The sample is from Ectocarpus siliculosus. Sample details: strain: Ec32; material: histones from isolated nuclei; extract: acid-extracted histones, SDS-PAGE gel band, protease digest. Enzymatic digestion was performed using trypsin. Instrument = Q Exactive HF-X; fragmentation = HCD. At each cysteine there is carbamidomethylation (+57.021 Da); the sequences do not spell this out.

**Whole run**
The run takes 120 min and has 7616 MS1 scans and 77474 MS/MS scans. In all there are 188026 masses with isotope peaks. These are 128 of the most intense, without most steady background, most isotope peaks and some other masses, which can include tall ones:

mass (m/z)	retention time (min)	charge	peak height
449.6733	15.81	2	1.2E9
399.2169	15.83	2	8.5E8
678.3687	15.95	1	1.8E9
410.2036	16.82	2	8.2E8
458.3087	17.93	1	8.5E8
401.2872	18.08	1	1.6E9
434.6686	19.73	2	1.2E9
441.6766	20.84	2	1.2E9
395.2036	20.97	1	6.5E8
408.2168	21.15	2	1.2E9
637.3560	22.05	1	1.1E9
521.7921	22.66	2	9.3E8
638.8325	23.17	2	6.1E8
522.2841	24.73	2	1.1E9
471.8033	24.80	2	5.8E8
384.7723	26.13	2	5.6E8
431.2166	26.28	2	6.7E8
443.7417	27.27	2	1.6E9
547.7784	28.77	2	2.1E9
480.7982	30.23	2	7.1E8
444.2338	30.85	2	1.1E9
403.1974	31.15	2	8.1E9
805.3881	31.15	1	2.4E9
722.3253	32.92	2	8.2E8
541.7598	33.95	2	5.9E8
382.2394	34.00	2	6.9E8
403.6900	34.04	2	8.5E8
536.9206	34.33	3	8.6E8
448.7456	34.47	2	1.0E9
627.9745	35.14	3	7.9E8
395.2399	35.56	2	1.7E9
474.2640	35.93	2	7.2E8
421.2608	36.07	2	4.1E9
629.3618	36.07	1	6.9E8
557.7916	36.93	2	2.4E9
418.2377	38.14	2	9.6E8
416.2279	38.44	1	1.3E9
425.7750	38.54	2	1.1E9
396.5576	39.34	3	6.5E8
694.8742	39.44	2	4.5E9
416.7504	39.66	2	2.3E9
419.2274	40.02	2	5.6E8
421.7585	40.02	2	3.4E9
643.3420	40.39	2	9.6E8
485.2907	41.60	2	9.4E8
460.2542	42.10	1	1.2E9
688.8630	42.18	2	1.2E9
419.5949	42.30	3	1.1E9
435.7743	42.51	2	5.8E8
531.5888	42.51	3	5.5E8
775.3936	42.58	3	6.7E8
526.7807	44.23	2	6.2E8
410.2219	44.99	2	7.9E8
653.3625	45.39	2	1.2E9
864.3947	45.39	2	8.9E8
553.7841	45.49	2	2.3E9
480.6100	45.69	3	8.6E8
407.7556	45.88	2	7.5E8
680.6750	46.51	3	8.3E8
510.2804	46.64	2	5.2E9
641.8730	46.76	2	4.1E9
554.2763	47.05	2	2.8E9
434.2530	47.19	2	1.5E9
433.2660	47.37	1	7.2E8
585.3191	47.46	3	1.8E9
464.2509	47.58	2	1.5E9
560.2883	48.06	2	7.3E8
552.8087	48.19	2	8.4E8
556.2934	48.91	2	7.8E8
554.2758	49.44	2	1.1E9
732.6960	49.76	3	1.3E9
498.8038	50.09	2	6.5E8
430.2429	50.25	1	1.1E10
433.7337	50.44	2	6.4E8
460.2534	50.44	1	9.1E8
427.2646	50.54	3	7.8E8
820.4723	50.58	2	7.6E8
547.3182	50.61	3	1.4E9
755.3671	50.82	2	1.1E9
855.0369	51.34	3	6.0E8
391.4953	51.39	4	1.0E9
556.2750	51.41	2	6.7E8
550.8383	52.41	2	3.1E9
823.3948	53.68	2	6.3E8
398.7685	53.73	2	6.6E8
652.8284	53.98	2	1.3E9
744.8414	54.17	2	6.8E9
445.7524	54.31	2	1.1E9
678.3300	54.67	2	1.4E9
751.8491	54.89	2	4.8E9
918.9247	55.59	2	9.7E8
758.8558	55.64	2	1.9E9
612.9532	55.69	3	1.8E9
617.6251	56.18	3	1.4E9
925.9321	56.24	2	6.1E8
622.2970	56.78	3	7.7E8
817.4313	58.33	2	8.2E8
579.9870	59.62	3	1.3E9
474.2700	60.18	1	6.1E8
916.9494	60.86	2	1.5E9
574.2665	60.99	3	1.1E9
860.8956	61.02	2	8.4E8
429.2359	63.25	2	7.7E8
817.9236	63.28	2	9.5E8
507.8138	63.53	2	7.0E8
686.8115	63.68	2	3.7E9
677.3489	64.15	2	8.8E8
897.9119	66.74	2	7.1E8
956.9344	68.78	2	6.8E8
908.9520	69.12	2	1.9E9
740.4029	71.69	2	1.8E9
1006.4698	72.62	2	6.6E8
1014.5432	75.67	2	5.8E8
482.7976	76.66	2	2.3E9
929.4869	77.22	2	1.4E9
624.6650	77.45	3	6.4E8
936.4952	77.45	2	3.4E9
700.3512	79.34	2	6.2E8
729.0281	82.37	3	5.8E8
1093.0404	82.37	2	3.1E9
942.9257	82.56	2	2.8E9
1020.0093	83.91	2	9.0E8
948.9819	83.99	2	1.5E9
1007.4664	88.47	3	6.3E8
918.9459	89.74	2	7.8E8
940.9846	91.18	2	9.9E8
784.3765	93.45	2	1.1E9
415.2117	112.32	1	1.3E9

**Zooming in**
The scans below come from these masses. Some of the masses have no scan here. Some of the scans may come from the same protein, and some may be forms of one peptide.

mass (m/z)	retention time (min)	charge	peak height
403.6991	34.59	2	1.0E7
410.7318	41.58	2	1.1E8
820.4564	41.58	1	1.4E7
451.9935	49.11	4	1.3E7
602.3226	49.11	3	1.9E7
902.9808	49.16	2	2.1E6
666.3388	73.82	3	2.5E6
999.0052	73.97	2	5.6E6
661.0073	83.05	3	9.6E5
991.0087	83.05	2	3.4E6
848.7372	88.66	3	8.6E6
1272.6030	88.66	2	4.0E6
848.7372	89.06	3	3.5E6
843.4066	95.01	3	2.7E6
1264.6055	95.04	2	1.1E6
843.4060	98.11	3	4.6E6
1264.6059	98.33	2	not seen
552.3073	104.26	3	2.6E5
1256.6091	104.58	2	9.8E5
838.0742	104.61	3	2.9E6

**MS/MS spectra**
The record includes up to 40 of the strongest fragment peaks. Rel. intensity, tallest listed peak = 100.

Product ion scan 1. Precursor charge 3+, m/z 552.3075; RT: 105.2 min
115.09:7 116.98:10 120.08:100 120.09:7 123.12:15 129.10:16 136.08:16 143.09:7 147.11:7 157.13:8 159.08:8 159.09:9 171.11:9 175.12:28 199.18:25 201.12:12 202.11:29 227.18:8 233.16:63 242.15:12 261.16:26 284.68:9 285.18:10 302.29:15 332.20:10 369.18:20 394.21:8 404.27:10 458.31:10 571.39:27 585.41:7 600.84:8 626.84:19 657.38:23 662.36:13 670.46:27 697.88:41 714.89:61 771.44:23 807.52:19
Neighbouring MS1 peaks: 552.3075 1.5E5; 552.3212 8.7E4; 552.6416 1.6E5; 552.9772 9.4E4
Assigned peaks: 120.08 [immonium F] | 159.08 [internal AS] | 159.09 [immonium W] | 171.11 [internal AV] | 175.12 [y1] | 199.18 [internal IL-CO] | 227.18 [internal IL] | 233.16 [a2] | 261.16 [b2] | 332.20 [b3] | 404.27 [y7²⁺] | 458.31 [y4] | 571.39 [y5] | 626.84 [y11²⁺] | 662.36 [y12²⁺] | 670.46 [y6] | 697.88 [y13²⁺] | 807.52 [y7]
Best hit: FLAASGDWHVILAVR, high

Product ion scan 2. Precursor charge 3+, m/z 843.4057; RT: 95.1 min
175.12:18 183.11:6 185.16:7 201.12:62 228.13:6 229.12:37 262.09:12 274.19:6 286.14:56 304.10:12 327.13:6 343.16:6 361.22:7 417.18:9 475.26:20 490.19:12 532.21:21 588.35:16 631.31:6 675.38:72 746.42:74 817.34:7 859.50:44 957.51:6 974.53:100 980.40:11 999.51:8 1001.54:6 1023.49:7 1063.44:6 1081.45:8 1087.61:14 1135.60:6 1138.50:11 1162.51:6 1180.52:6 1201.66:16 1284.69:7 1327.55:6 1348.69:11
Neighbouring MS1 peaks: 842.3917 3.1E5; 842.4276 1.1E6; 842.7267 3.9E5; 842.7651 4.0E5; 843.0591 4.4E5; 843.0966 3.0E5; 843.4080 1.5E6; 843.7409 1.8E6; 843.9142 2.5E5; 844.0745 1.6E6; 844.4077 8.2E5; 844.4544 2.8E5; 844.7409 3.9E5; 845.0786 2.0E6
Assigned peaks: 175.12 [y1] | 201.12 [a2] | 228.13 [internal NL] | 229.12 [b2] | 262.09 [internal M(+15.99)N] | 274.19 [y2] | 286.14 [b3] | 304.10 [internal GMD] | 343.16 [internal NLD] | 361.22 [y3] | 417.18 [b4] | 475.26 [y4] | 490.19 [internal M(+15.99)NLD] | 532.21 [b5] | 588.35 [y5] | 675.38 [y6] | 746.42 [y7] | 817.34 [b8] | 859.50 [y8] | 957.51 [y9-NH3] | 974.53 [y9] | 980.40 [b9] | 1063.44 [b10-H2O] | 1081.45 [b10] | 1087.61 [y10] | 1162.51 [b11-H2O] | 1180.52 [b11] | 1201.66 [y11] | 1284.69 [y12-CH4SO] | 1327.55 [b12] | 1348.69 [y12]
Best hit: DLGMDPSTYTVM(+15.99)NLDLASLNSVR, high

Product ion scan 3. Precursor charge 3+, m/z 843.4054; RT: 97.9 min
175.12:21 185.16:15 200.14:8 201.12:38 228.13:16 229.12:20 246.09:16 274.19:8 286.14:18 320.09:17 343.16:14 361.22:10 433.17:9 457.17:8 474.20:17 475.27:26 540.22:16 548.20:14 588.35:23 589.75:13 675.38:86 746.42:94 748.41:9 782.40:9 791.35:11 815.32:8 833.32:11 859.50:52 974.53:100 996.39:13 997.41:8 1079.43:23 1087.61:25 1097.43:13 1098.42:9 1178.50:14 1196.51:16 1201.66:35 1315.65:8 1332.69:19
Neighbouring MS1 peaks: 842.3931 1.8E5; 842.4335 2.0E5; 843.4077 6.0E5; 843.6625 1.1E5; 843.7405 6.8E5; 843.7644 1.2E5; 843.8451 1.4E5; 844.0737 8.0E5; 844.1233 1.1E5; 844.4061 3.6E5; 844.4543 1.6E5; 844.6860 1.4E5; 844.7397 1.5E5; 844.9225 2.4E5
Same precursor as scan 2, but 3 min later. A modification may sit on another residue here, which would move the fragments between the two sites. Recurring here: that scan's y4, y5, y6, y7, y8, y9, y10 and y11.
Assigned peaks: 175.12 [y1] | 200.14 [internal NL-CO] | 201.12 [a2] | 228.13 [internal NL] | 229.12 [b2] | 246.09 [internal MN] | 274.19 [y2] | 286.14 [b3] | 320.09 [internal GM(+15.99)D] | 343.16 [internal NLD] | 361.22 [y3] | 433.17 [b4] | 474.20 [internal MNLD] | 475.27 [y4] | 548.20 [b5] | 588.35 [y5] | 675.38 [y6] | 746.42 [y7] | 815.32 [b8-H2O] | 859.50 [y8] | 974.53 [y9] | 996.39 [b9] | 1079.43 [b10-H2O] | 1087.61 [y10] | 1097.43 [b10] | 1178.50 [b11-H2O] | 1196.51 [b11] | 1201.66 [y11] | 1332.69 [y12]
Best hit: DLGM(+15.99)DPSTYTVMNLDLASLNSVR, high

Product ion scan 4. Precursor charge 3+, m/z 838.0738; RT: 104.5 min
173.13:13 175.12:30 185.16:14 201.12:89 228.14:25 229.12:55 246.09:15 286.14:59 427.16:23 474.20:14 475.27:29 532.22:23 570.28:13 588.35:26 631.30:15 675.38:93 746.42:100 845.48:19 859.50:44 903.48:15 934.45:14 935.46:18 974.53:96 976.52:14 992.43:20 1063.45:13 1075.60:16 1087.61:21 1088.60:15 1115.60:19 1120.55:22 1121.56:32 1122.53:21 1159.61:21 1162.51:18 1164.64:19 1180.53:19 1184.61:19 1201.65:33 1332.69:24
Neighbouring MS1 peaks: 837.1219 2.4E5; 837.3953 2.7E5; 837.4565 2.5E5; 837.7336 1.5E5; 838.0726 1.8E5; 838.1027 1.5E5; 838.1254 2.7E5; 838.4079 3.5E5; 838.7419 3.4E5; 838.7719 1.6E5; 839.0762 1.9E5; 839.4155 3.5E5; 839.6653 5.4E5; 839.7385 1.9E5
Relative to scan 3, the neutral mass is about 15.99 Da lighter. The peaks in common include that scan's y5, y6, y7, y8, y9, y10, y11 and y12. Moved by the same mass: that scan's b5 to 532.22, b11 to 1180.53.
Assigned peaks: 175.12 [y1] | 201.12 [a2] | 228.14 [internal NL] | 229.12 [b2] | 246.09 [internal MN] | 286.14 [b3] | 474.20 [internal MNLD] | 475.27 [y4] | 532.22 [b5] | 588.35 [y5] | 675.38 [y6] | 746.42 [y7] | 859.50 [y8] | 974.53 [y9] | 1063.45 [b10-H2O] | 1087.61 [y10] | 1162.51 [b11-H2O] | 1180.53 [b11] | 1184.61 [y11-NH3] | 1201.65 [y11] | 1332.69 [y12]
Best hit: DLGMDPSTYTVMNLDLASLNSVR, high

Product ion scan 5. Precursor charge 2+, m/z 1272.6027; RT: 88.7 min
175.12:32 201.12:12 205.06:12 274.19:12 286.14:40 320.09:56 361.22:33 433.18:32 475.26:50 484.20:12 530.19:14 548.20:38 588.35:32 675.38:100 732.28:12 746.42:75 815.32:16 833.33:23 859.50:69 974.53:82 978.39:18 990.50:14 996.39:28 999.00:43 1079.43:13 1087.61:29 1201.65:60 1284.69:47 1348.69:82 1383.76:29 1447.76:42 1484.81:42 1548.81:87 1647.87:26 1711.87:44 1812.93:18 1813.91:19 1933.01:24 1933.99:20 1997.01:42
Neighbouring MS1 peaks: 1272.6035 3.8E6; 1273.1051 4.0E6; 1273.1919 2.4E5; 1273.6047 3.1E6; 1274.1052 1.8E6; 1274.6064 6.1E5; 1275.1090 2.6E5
Compared with scan 2, this peptide measures about 16.00 Da heavier. The peaks in common include that scan's y5, y6, y7, y8, y9, y10, y11 and y12. Moved by the same mass: that scan's b4 to 433.18, b5 to 548.20, b8 to 833.33, b9 to 996.39.
Assigned peaks: 175.12 [y1] | 201.12 [a2] | 205.06 [internal GM(+15.99)] | 274.19 [y2] | 286.14 [b3] | 320.09 [internal GM(+15.99)D] | 361.22 [y3] | 433.18 [b4] | 475.26 [y4] | 484.20 [b5-CH4SO] | 530.19 [b5-H2O] | 548.20 [b5] | 588.35 [y5] | 675.38 [y6] | 732.28 [b7] | 746.42 [y7] | 815.32 [b8-H2O] | 833.33 [b8] | 859.50 [y8] | 974.53 [y9] | 978.39 [b9-H2O] | 990.50 [y18-NH3²⁺] | 996.39 [b9] | 999.00 [y18²⁺] | 1079.43 [b10-H2O] | 1087.61 [y10] | 1201.65 [y11] | 1284.69 [y12-CH4SO] | 1348.69 [y12] | 1383.76 [y13-CH4SO] | 1447.76 [y13] | 1484.81 [y14-CH4SO] | 1548.81 [y14] | 1647.87 [y15-CH4SO] | 1711.87 [y15] | 1812.93 [y16] | 1933.01 [y18-CH4SO] | 1997.01 [y18]
Best hit: DLGM(+15.99)DPSTYTVM(+15.99)NLDLASLNSVR, high

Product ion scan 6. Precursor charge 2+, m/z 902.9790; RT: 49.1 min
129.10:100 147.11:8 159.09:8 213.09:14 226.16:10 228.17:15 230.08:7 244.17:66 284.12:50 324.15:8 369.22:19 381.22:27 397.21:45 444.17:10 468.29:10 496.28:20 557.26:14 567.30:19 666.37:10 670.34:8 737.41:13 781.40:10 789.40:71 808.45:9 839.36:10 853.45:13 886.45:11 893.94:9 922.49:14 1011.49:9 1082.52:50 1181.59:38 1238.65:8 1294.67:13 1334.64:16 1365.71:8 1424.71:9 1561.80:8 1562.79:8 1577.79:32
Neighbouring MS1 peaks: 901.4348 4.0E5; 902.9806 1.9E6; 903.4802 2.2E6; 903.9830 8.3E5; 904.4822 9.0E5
Assigned peaks: 129.10 [y1-H2O] | 147.11 [y1] | 159.09 [immonium W] | 213.09 [internal PD] | 226.16 [y2-H2O] | 228.17 [b2] | 244.17 [y2] | 284.12 [internal PDA] | 324.15 [internal WH] | 381.22 [y3] | 397.21 [internal PDAL] | 496.28 [internal PDALV] | 567.30 [y4] | 666.37 [y5] | 737.41 [y6] | 781.40 [b14²⁺] | 789.40 [y14²⁺] | 808.45 [y7] | 853.45 [y15²⁺] | 922.49 [y8] | 1082.52 [y9] | 1181.59 [y10] | 1238.65 [b12] | 1294.67 [y11] | 1365.71 [y12] | 1561.80 [b14] | 1562.79 [b14+i] | 1577.79 [y14]
Best hit: VKPDALVCNAAVWHPK, high

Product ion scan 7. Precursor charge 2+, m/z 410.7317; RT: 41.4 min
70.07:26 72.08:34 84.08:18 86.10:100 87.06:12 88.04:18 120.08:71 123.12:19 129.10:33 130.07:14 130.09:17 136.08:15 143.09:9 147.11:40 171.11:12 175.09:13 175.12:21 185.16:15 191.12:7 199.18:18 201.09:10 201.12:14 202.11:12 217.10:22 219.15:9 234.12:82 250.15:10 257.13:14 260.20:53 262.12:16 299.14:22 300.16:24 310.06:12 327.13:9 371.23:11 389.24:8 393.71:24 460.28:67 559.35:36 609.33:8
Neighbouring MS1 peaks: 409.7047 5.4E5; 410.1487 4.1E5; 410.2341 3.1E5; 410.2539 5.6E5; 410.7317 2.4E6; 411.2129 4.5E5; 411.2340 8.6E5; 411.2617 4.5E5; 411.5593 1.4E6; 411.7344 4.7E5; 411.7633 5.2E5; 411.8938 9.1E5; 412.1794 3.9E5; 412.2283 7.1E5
Assigned peaks: 72.08 [immonium V] | 84.08 [immonium K-NH3] | 86.10 [immonium L/I] | 87.06 [a1] | 120.08 [immonium F] | 129.10 [y1-H2O] | 130.09 [y1-NH3] | 147.11 [y1] | 171.11 [internal VA] | 201.09 [internal AE] | 234.12 [a2] | 260.20 [y2] | 262.12 [b2] | 300.16 [internal VAE] | 371.23 [y3-H2O] | 389.24 [y3] | 460.28 [y4] | 559.35 [y5]
Best hit: NFVAEIK, high

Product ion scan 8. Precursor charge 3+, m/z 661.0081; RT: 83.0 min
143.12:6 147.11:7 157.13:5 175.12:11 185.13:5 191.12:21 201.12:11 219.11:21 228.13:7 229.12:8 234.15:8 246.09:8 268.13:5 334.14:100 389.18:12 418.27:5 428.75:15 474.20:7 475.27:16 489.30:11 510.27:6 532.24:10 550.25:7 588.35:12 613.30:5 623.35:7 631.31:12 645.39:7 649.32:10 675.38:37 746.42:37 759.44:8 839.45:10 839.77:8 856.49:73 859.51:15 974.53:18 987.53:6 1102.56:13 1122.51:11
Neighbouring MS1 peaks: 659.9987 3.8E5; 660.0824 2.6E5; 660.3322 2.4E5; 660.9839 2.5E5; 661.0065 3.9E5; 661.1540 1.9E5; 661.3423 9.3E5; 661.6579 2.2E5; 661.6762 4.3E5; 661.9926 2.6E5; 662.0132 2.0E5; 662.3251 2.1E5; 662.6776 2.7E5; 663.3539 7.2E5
Compared with scan 4, the neutral mass is about 531.20 Da lighter. Recurring here: scan 4's y1, y4, y5, y6, y7, y8 and y9. Moved by the same mass: that scan's b11 to 649.32 (b6 here).
Assigned peaks: 175.12 [y1] | 268.13 [b3-H2O] | 474.20 [internal MNLD] | 475.27 [y4] | 532.24 [b5-H2O] | 550.25 [b5] | 588.35 [y5] | 631.31 [b6-H2O] | 649.32 [b6] | 675.38 [y6] | 746.42 [y7] | 859.51 [y8] | 974.53 [y9] | 1122.51 [b10]
Best hit: PSTYTVMNLDLASLNSVR, high

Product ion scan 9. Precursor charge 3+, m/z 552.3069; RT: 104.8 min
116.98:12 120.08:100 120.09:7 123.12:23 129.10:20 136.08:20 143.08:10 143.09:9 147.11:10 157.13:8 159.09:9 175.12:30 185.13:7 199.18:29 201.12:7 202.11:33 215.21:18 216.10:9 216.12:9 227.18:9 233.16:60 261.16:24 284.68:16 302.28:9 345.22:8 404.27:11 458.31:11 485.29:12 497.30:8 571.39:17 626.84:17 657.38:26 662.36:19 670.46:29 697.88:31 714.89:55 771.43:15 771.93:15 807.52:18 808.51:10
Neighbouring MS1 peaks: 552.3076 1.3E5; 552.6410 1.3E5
Same precursor as scan 1 and at about the same time. Recurring here: scan 1's y4, y5, y6, y7, y7²⁺, y11²⁺, y12²⁺ and y13²⁺.
Assigned peaks: 120.08 [immonium F] | 143.08 [internal AA] | 157.13 [internal LA-CO] | 159.09 [immonium W] | 175.12 [y1] | 185.13 [internal LA] | 199.18 [internal IL-CO] | 216.10 [internal ASG] | 227.18 [internal IL] | 233.16 [a2] | 261.16 [b2] | 345.22 [y3] | 404.27 [y7²⁺] | 458.31 [y4] | 497.30 [y8²⁺] | 571.39 [y5] | 626.84 [y11²⁺] | 662.36 [y12²⁺] | 670.46 [y6] | 697.88 [y13²⁺] | 807.52 [y7]
Best hit: FLAASGDWHVILAVR, high

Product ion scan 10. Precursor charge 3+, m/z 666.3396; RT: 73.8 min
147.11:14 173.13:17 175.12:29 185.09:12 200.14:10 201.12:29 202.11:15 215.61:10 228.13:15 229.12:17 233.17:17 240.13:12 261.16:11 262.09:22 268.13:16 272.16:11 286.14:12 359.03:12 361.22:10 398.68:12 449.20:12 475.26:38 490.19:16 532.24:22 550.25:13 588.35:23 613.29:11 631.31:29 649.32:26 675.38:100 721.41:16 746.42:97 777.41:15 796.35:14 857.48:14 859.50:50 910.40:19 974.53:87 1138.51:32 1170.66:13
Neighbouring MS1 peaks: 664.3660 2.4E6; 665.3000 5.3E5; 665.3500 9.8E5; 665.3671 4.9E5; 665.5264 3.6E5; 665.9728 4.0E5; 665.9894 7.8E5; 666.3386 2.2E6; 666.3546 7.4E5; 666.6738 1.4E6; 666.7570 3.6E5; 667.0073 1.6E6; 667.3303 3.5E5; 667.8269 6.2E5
Compared with scan 8, the neutral mass is about 15.99 Da heavier. The peaks in common include that scan's b6, y1, y4, y5, y6, y7, y8 and y9. Shifted by that mass: scan 8's b10 to 1138.51.
Assigned peaks: 173.13 [internal TV-CO] | 175.12 [y1] | 185.09 [b2] | 200.14 [internal NL-CO] | 201.12 [internal TV] | 228.13 [internal NL] | 229.12 [internal LD] | 262.09 [internal M(+15.99)N] | 268.13 [b3-H2O] | 272.16 [internal LAS] | 286.14 [b3] | 361.22 [y3] | 449.20 [b4] | 475.26 [y4] | 490.19 [internal M(+15.99)NLD] | 532.24 [b5-H2O] | 550.25 [b5] | 588.35 [y5] | 631.31 [b6-H2O] | 649.32 [b6] | 675.38 [y6] | 746.42 [y7] | 796.35 [b7] | 859.50 [y8] | 910.40 [b8] | 974.53 [y9] | 1138.51 [b10]
Best hit: PSTYTVM(+15.99)NLDLASLNSVR, high

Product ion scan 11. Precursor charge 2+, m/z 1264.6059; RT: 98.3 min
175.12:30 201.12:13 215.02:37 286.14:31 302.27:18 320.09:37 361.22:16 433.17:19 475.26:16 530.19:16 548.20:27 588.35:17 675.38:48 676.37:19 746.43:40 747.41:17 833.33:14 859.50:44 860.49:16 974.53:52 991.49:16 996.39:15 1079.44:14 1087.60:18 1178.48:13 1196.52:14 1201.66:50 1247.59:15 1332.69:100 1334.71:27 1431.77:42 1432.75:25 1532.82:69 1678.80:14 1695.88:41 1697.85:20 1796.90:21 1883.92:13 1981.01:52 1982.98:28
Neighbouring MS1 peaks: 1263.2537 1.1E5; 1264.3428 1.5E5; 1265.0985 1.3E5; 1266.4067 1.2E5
Same neutral mass as scan 2, at another charge, but 3 min later. A modification may sit on another residue here, which would move the fragments between the two sites. Shared peaks include scan 2's y4, y5, y6, y7, y8, y9, y10 and y11.
Assigned peaks: 175.12 [y1] | 201.12 [a2] | 286.14 [b3] | 320.09 [internal GM(+15.99)D] | 361.22 [y3] | 433.17 [b4] | 475.26 [y4] | 530.19 [b5-H2O] | 548.20 [b5] | 588.35 [y5] | 675.38 [y6] | 746.43 [y7] | 833.33 [b8] | 859.50 [y8] | 974.53 [y9] | 996.39 [b9] | 1079.44 [b10-H2O] | 1087.60 [y10] | 1196.52 [b11] | 1201.66 [y11] | 1332.69 [y12] | 1431.77 [y13] | 1532.82 [y14] | 1695.88 [y15] | 1796.90 [y16] | 1981.01 [y18]
Best hit: DLGM(+15.99)DPSTYTVMNLDLASLNSVR, high

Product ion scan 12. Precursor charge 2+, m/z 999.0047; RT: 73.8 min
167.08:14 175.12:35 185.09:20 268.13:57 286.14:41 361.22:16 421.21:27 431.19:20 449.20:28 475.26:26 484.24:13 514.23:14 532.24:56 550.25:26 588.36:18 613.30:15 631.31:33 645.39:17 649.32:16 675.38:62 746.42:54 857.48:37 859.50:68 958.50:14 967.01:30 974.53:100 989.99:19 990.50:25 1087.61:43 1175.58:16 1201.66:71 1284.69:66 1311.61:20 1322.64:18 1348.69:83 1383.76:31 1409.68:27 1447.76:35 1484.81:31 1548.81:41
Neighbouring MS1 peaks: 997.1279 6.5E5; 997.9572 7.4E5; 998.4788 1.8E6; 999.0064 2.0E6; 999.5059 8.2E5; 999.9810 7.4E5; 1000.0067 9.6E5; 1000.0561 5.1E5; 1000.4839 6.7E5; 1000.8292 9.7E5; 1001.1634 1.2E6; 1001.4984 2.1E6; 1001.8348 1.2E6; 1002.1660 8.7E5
The same neutral mass as scan 10, in a different charge state and at about the same time. Shared peaks include scan 10's b6, y1, y3, y4, y6, y7, y8 and y9.
Assigned peaks: 167.08 [b2-H2O] | 175.12 [y1] | 185.09 [b2] | 268.13 [b3-H2O] | 286.14 [b3] | 361.22 [y3] | 421.21 [a4] | 431.19 [b4-H2O] | 449.20 [b4] | 475.26 [y4] | 532.24 [b5-H2O] | 550.25 [b5] | 631.31 [b6-H2O] | 649.32 [b6] | 675.38 [y6] | 746.42 [y7] | 859.50 [y8] | 967.01 [parent-CH4SO²⁺] | 974.53 [y9] | 989.99 [parent-H2O²⁺] | 990.50 [parent-NH3²⁺] | 1087.61 [y10] | 1201.66 [y11] | 1284.69 [y12-CH4SO] | 1322.64 [b12] | 1348.69 [y12] | 1383.76 [y13-CH4SO] | 1447.76 [y13] | 1484.81 [y14-CH4SO] | 1548.81 [y14]
Best hit: PSTYTVM(+15.99)NLDLASLNSVR, high

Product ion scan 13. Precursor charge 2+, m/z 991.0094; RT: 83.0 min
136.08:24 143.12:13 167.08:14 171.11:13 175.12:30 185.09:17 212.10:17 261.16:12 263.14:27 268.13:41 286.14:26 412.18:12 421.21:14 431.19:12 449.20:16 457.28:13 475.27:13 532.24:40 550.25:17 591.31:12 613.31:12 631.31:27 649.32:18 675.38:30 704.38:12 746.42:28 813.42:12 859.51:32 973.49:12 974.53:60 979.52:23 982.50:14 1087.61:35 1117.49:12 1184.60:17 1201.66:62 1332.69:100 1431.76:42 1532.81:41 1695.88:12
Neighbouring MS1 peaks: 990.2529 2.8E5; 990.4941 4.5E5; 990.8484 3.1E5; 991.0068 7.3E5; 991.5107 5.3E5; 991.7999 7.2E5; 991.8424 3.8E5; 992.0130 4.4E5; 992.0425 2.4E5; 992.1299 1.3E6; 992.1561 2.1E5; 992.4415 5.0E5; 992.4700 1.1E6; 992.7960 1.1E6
Same neutral mass as scan 8, at another charge and at about the same time. Shared peaks include scan 8's b5, b6, y1, y4, y6, y7, y8 and y9.
Assigned peaks: 136.08 [immonium Y] | 167.08 [b2-H2O] | 175.12 [y1] | 185.09 [b2] | 268.13 [b3-H2O] | 286.14 [b3] | 421.21 [a4] | 431.19 [b4-H2O] | 449.20 [b4] | 475.27 [y4] | 532.24 [b5-H2O] | 550.25 [b5] | 631.31 [b6-H2O] | 649.32 [b6] | 675.38 [y6] | 746.42 [y7] | 859.51 [y8] | 974.53 [y9] | 982.50 [parent-NH3²⁺] | 1087.61 [y10] | 1201.66 [y11] | 1332.69 [y12] | 1431.76 [y13] | 1532.81 [y14] | 1695.88 [y15]
Best hit: PSTYTVMNLDLASLNSVR, high

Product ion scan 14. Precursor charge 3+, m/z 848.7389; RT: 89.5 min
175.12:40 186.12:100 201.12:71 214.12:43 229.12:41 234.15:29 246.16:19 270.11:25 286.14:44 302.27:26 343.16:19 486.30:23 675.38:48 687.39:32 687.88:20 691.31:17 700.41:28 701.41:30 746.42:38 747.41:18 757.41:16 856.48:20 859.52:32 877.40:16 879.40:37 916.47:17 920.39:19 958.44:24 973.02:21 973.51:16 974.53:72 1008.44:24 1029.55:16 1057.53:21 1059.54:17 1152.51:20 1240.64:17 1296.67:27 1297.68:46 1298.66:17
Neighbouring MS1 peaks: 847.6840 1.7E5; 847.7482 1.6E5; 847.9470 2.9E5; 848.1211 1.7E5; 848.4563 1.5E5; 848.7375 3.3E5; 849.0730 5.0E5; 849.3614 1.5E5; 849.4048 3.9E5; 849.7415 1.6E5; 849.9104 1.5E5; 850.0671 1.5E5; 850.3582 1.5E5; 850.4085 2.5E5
Same neutral mass as scan 5, at another charge. Shared peaks include scan 5's b3, y1, y6, y7 and y9.
Assigned peaks: 175.12 [y1] | 201.12 [a2] | 229.12 [b2] | 286.14 [b3] | 343.16 [internal NLD] | 675.38 [y6] | 746.42 [y7] | 974.53 [y9]
Best hit: DLGM(+15.99)DPSTYTVM(+15.99)NLDLASLNSVR, fairly high

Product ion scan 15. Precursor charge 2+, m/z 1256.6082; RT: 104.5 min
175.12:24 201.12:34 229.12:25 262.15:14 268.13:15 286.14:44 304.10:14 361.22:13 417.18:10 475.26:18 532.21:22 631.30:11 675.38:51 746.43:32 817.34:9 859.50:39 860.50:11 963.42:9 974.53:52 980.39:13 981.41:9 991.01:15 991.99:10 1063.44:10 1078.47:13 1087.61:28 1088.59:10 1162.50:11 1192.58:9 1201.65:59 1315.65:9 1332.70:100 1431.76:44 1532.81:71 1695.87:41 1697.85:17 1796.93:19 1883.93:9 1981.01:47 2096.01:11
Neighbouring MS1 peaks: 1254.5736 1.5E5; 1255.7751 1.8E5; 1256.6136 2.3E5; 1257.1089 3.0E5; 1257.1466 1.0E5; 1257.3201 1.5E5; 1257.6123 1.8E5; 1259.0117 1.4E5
The same neutral mass as scan 4, at another charge and at about the same time. Shared peaks include scan 4's y4, y6, y7, y8, y9, y10, y11 and y12.
Assigned peaks: 175.12 [y1] | 201.12 [a2] | 229.12 [b2] | 268.13 [b3-H2O] | 286.14 [b3] | 304.10 [internal GMD] | 361.22 [y3] | 417.18 [b4] | 475.26 [y4] | 532.21 [b5] | 675.38 [y6] | 746.43 [y7] | 817.34 [b8] | 859.50 [y8] | 974.53 [y9] | 991.01 [y18²⁺] | 1063.44 [b10-H2O] | 1087.61 [y10] | 1162.50 [b11-H2O] | 1201.65 [y11] | 1315.65 [y12-NH3] | 1332.70 [y12] | 1431.76 [y13] | 1532.81 [y14] | 1695.87 [y15] | 1796.93 [y16] | 1883.93 [y17] | 1981.01 [y18] | 2096.01 [y19]
Best hit: DLGMDPSTYTVMNLDLASLNSVR, high

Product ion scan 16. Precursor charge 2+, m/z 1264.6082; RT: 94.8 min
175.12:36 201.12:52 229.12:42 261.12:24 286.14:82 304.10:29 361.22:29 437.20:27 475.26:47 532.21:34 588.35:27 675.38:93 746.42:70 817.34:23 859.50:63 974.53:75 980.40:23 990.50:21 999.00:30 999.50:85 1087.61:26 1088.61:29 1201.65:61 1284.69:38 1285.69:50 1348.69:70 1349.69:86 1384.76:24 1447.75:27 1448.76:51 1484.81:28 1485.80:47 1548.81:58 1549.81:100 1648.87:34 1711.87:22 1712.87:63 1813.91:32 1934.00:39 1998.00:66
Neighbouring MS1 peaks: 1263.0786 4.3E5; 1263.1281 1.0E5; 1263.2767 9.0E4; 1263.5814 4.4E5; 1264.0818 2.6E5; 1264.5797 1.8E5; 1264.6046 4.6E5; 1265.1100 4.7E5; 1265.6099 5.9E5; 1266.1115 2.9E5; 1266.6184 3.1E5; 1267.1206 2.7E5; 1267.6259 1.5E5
The same precursor as scan 11, but 4 min earlier. A modification may sit on another residue here, which would move the fragments between the two sites. Recurring here: that scan's y4, y5, y6, y7, y8, y9, y10 and y11.
Assigned peaks: 175.12 [y1] | 201.12 [a2] | 229.12 [b2] | 286.14 [b3] | 304.10 [internal GMD] | 361.22 [y3] | 475.26 [y4] | 532.21 [b5] | 588.35 [y5] | 675.38 [y6] | 746.42 [y7] | 817.34 [b8] | 859.50 [y8] | 974.53 [y9] | 980.40 [b9] | 990.50 [y18-NH3²⁺] | 999.00 [y18²⁺] | 1087.61 [y10] | 1088.61 [y10+i] | 1201.65 [y11] | 1284.69 [y12-CH4SO] | 1285.69 [y12-CH4SO+i] | 1348.69 [y12] | 1349.69 [y12+i] | 1447.75 [y13] | 1484.81 [y14-CH4SO] | 1485.80 [y14-CH4SO+i] | 1548.81 [y14] | 1549.81 [y14+i] | 1711.87 [y15]
Best hit: DLGMDPSTYTVM(+15.99)NLDLASLNSVR, high

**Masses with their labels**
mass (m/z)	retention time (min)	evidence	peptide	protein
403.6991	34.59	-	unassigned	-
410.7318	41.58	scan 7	NFVAEIK	POR
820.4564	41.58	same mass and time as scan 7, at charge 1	NFVAEIK	POR
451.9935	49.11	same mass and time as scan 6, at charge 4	VKPDALVCNAAVWHPK	POR
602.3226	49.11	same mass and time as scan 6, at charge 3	VKPDALVCNAAVWHPK	POR
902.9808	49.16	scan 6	VKPDALVCNAAVWHPK	POR
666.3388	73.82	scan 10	PSTYTVM(+15.99)NLDLASLNSVR	POR
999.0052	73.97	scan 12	PSTYTVM(+15.99)NLDLASLNSVR	POR
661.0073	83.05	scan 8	PSTYTVMNLDLASLNSVR	POR
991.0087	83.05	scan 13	PSTYTVMNLDLASLNSVR	POR
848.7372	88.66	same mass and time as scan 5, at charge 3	DLGM(+15.99)DPSTYTVM(+15.99)NLDLASLNSVR	POR
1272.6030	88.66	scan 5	DLGM(+15.99)DPSTYTVM(+15.99)NLDLASLNSVR	POR
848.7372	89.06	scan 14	DLGM(+15.99)DPSTYTVM(+15.99)NLDLASLNSVR	POR
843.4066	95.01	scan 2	DLGMDPSTYTVM(+15.99)NLDLASLNSVR	POR
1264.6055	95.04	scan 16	DLGMDPSTYTVM(+15.99)NLDLASLNSVR	POR
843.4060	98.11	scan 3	DLGM(+15.99)DPSTYTVMNLDLASLNSVR	POR
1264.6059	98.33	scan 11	DLGM(+15.99)DPSTYTVMNLDLASLNSVR	POR
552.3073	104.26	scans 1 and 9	FLAASGDWHVILAVR	POR
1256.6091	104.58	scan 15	DLGMDPSTYTVMNLDLASLNSVR	POR
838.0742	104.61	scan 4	DLGMDPSTYTVMNLDLASLNSVR	POR

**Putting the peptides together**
- Scans 1, 2, 3, 4, 5, 6, 7, 8, 9, 10, 11, 12, 13, 14, 15 and 16: 5 peptides of protochlorophyllide reductase (POR, D8LBZ8). These scans cover residues 108-122, 133-162 and 166-181 of its 392 residues.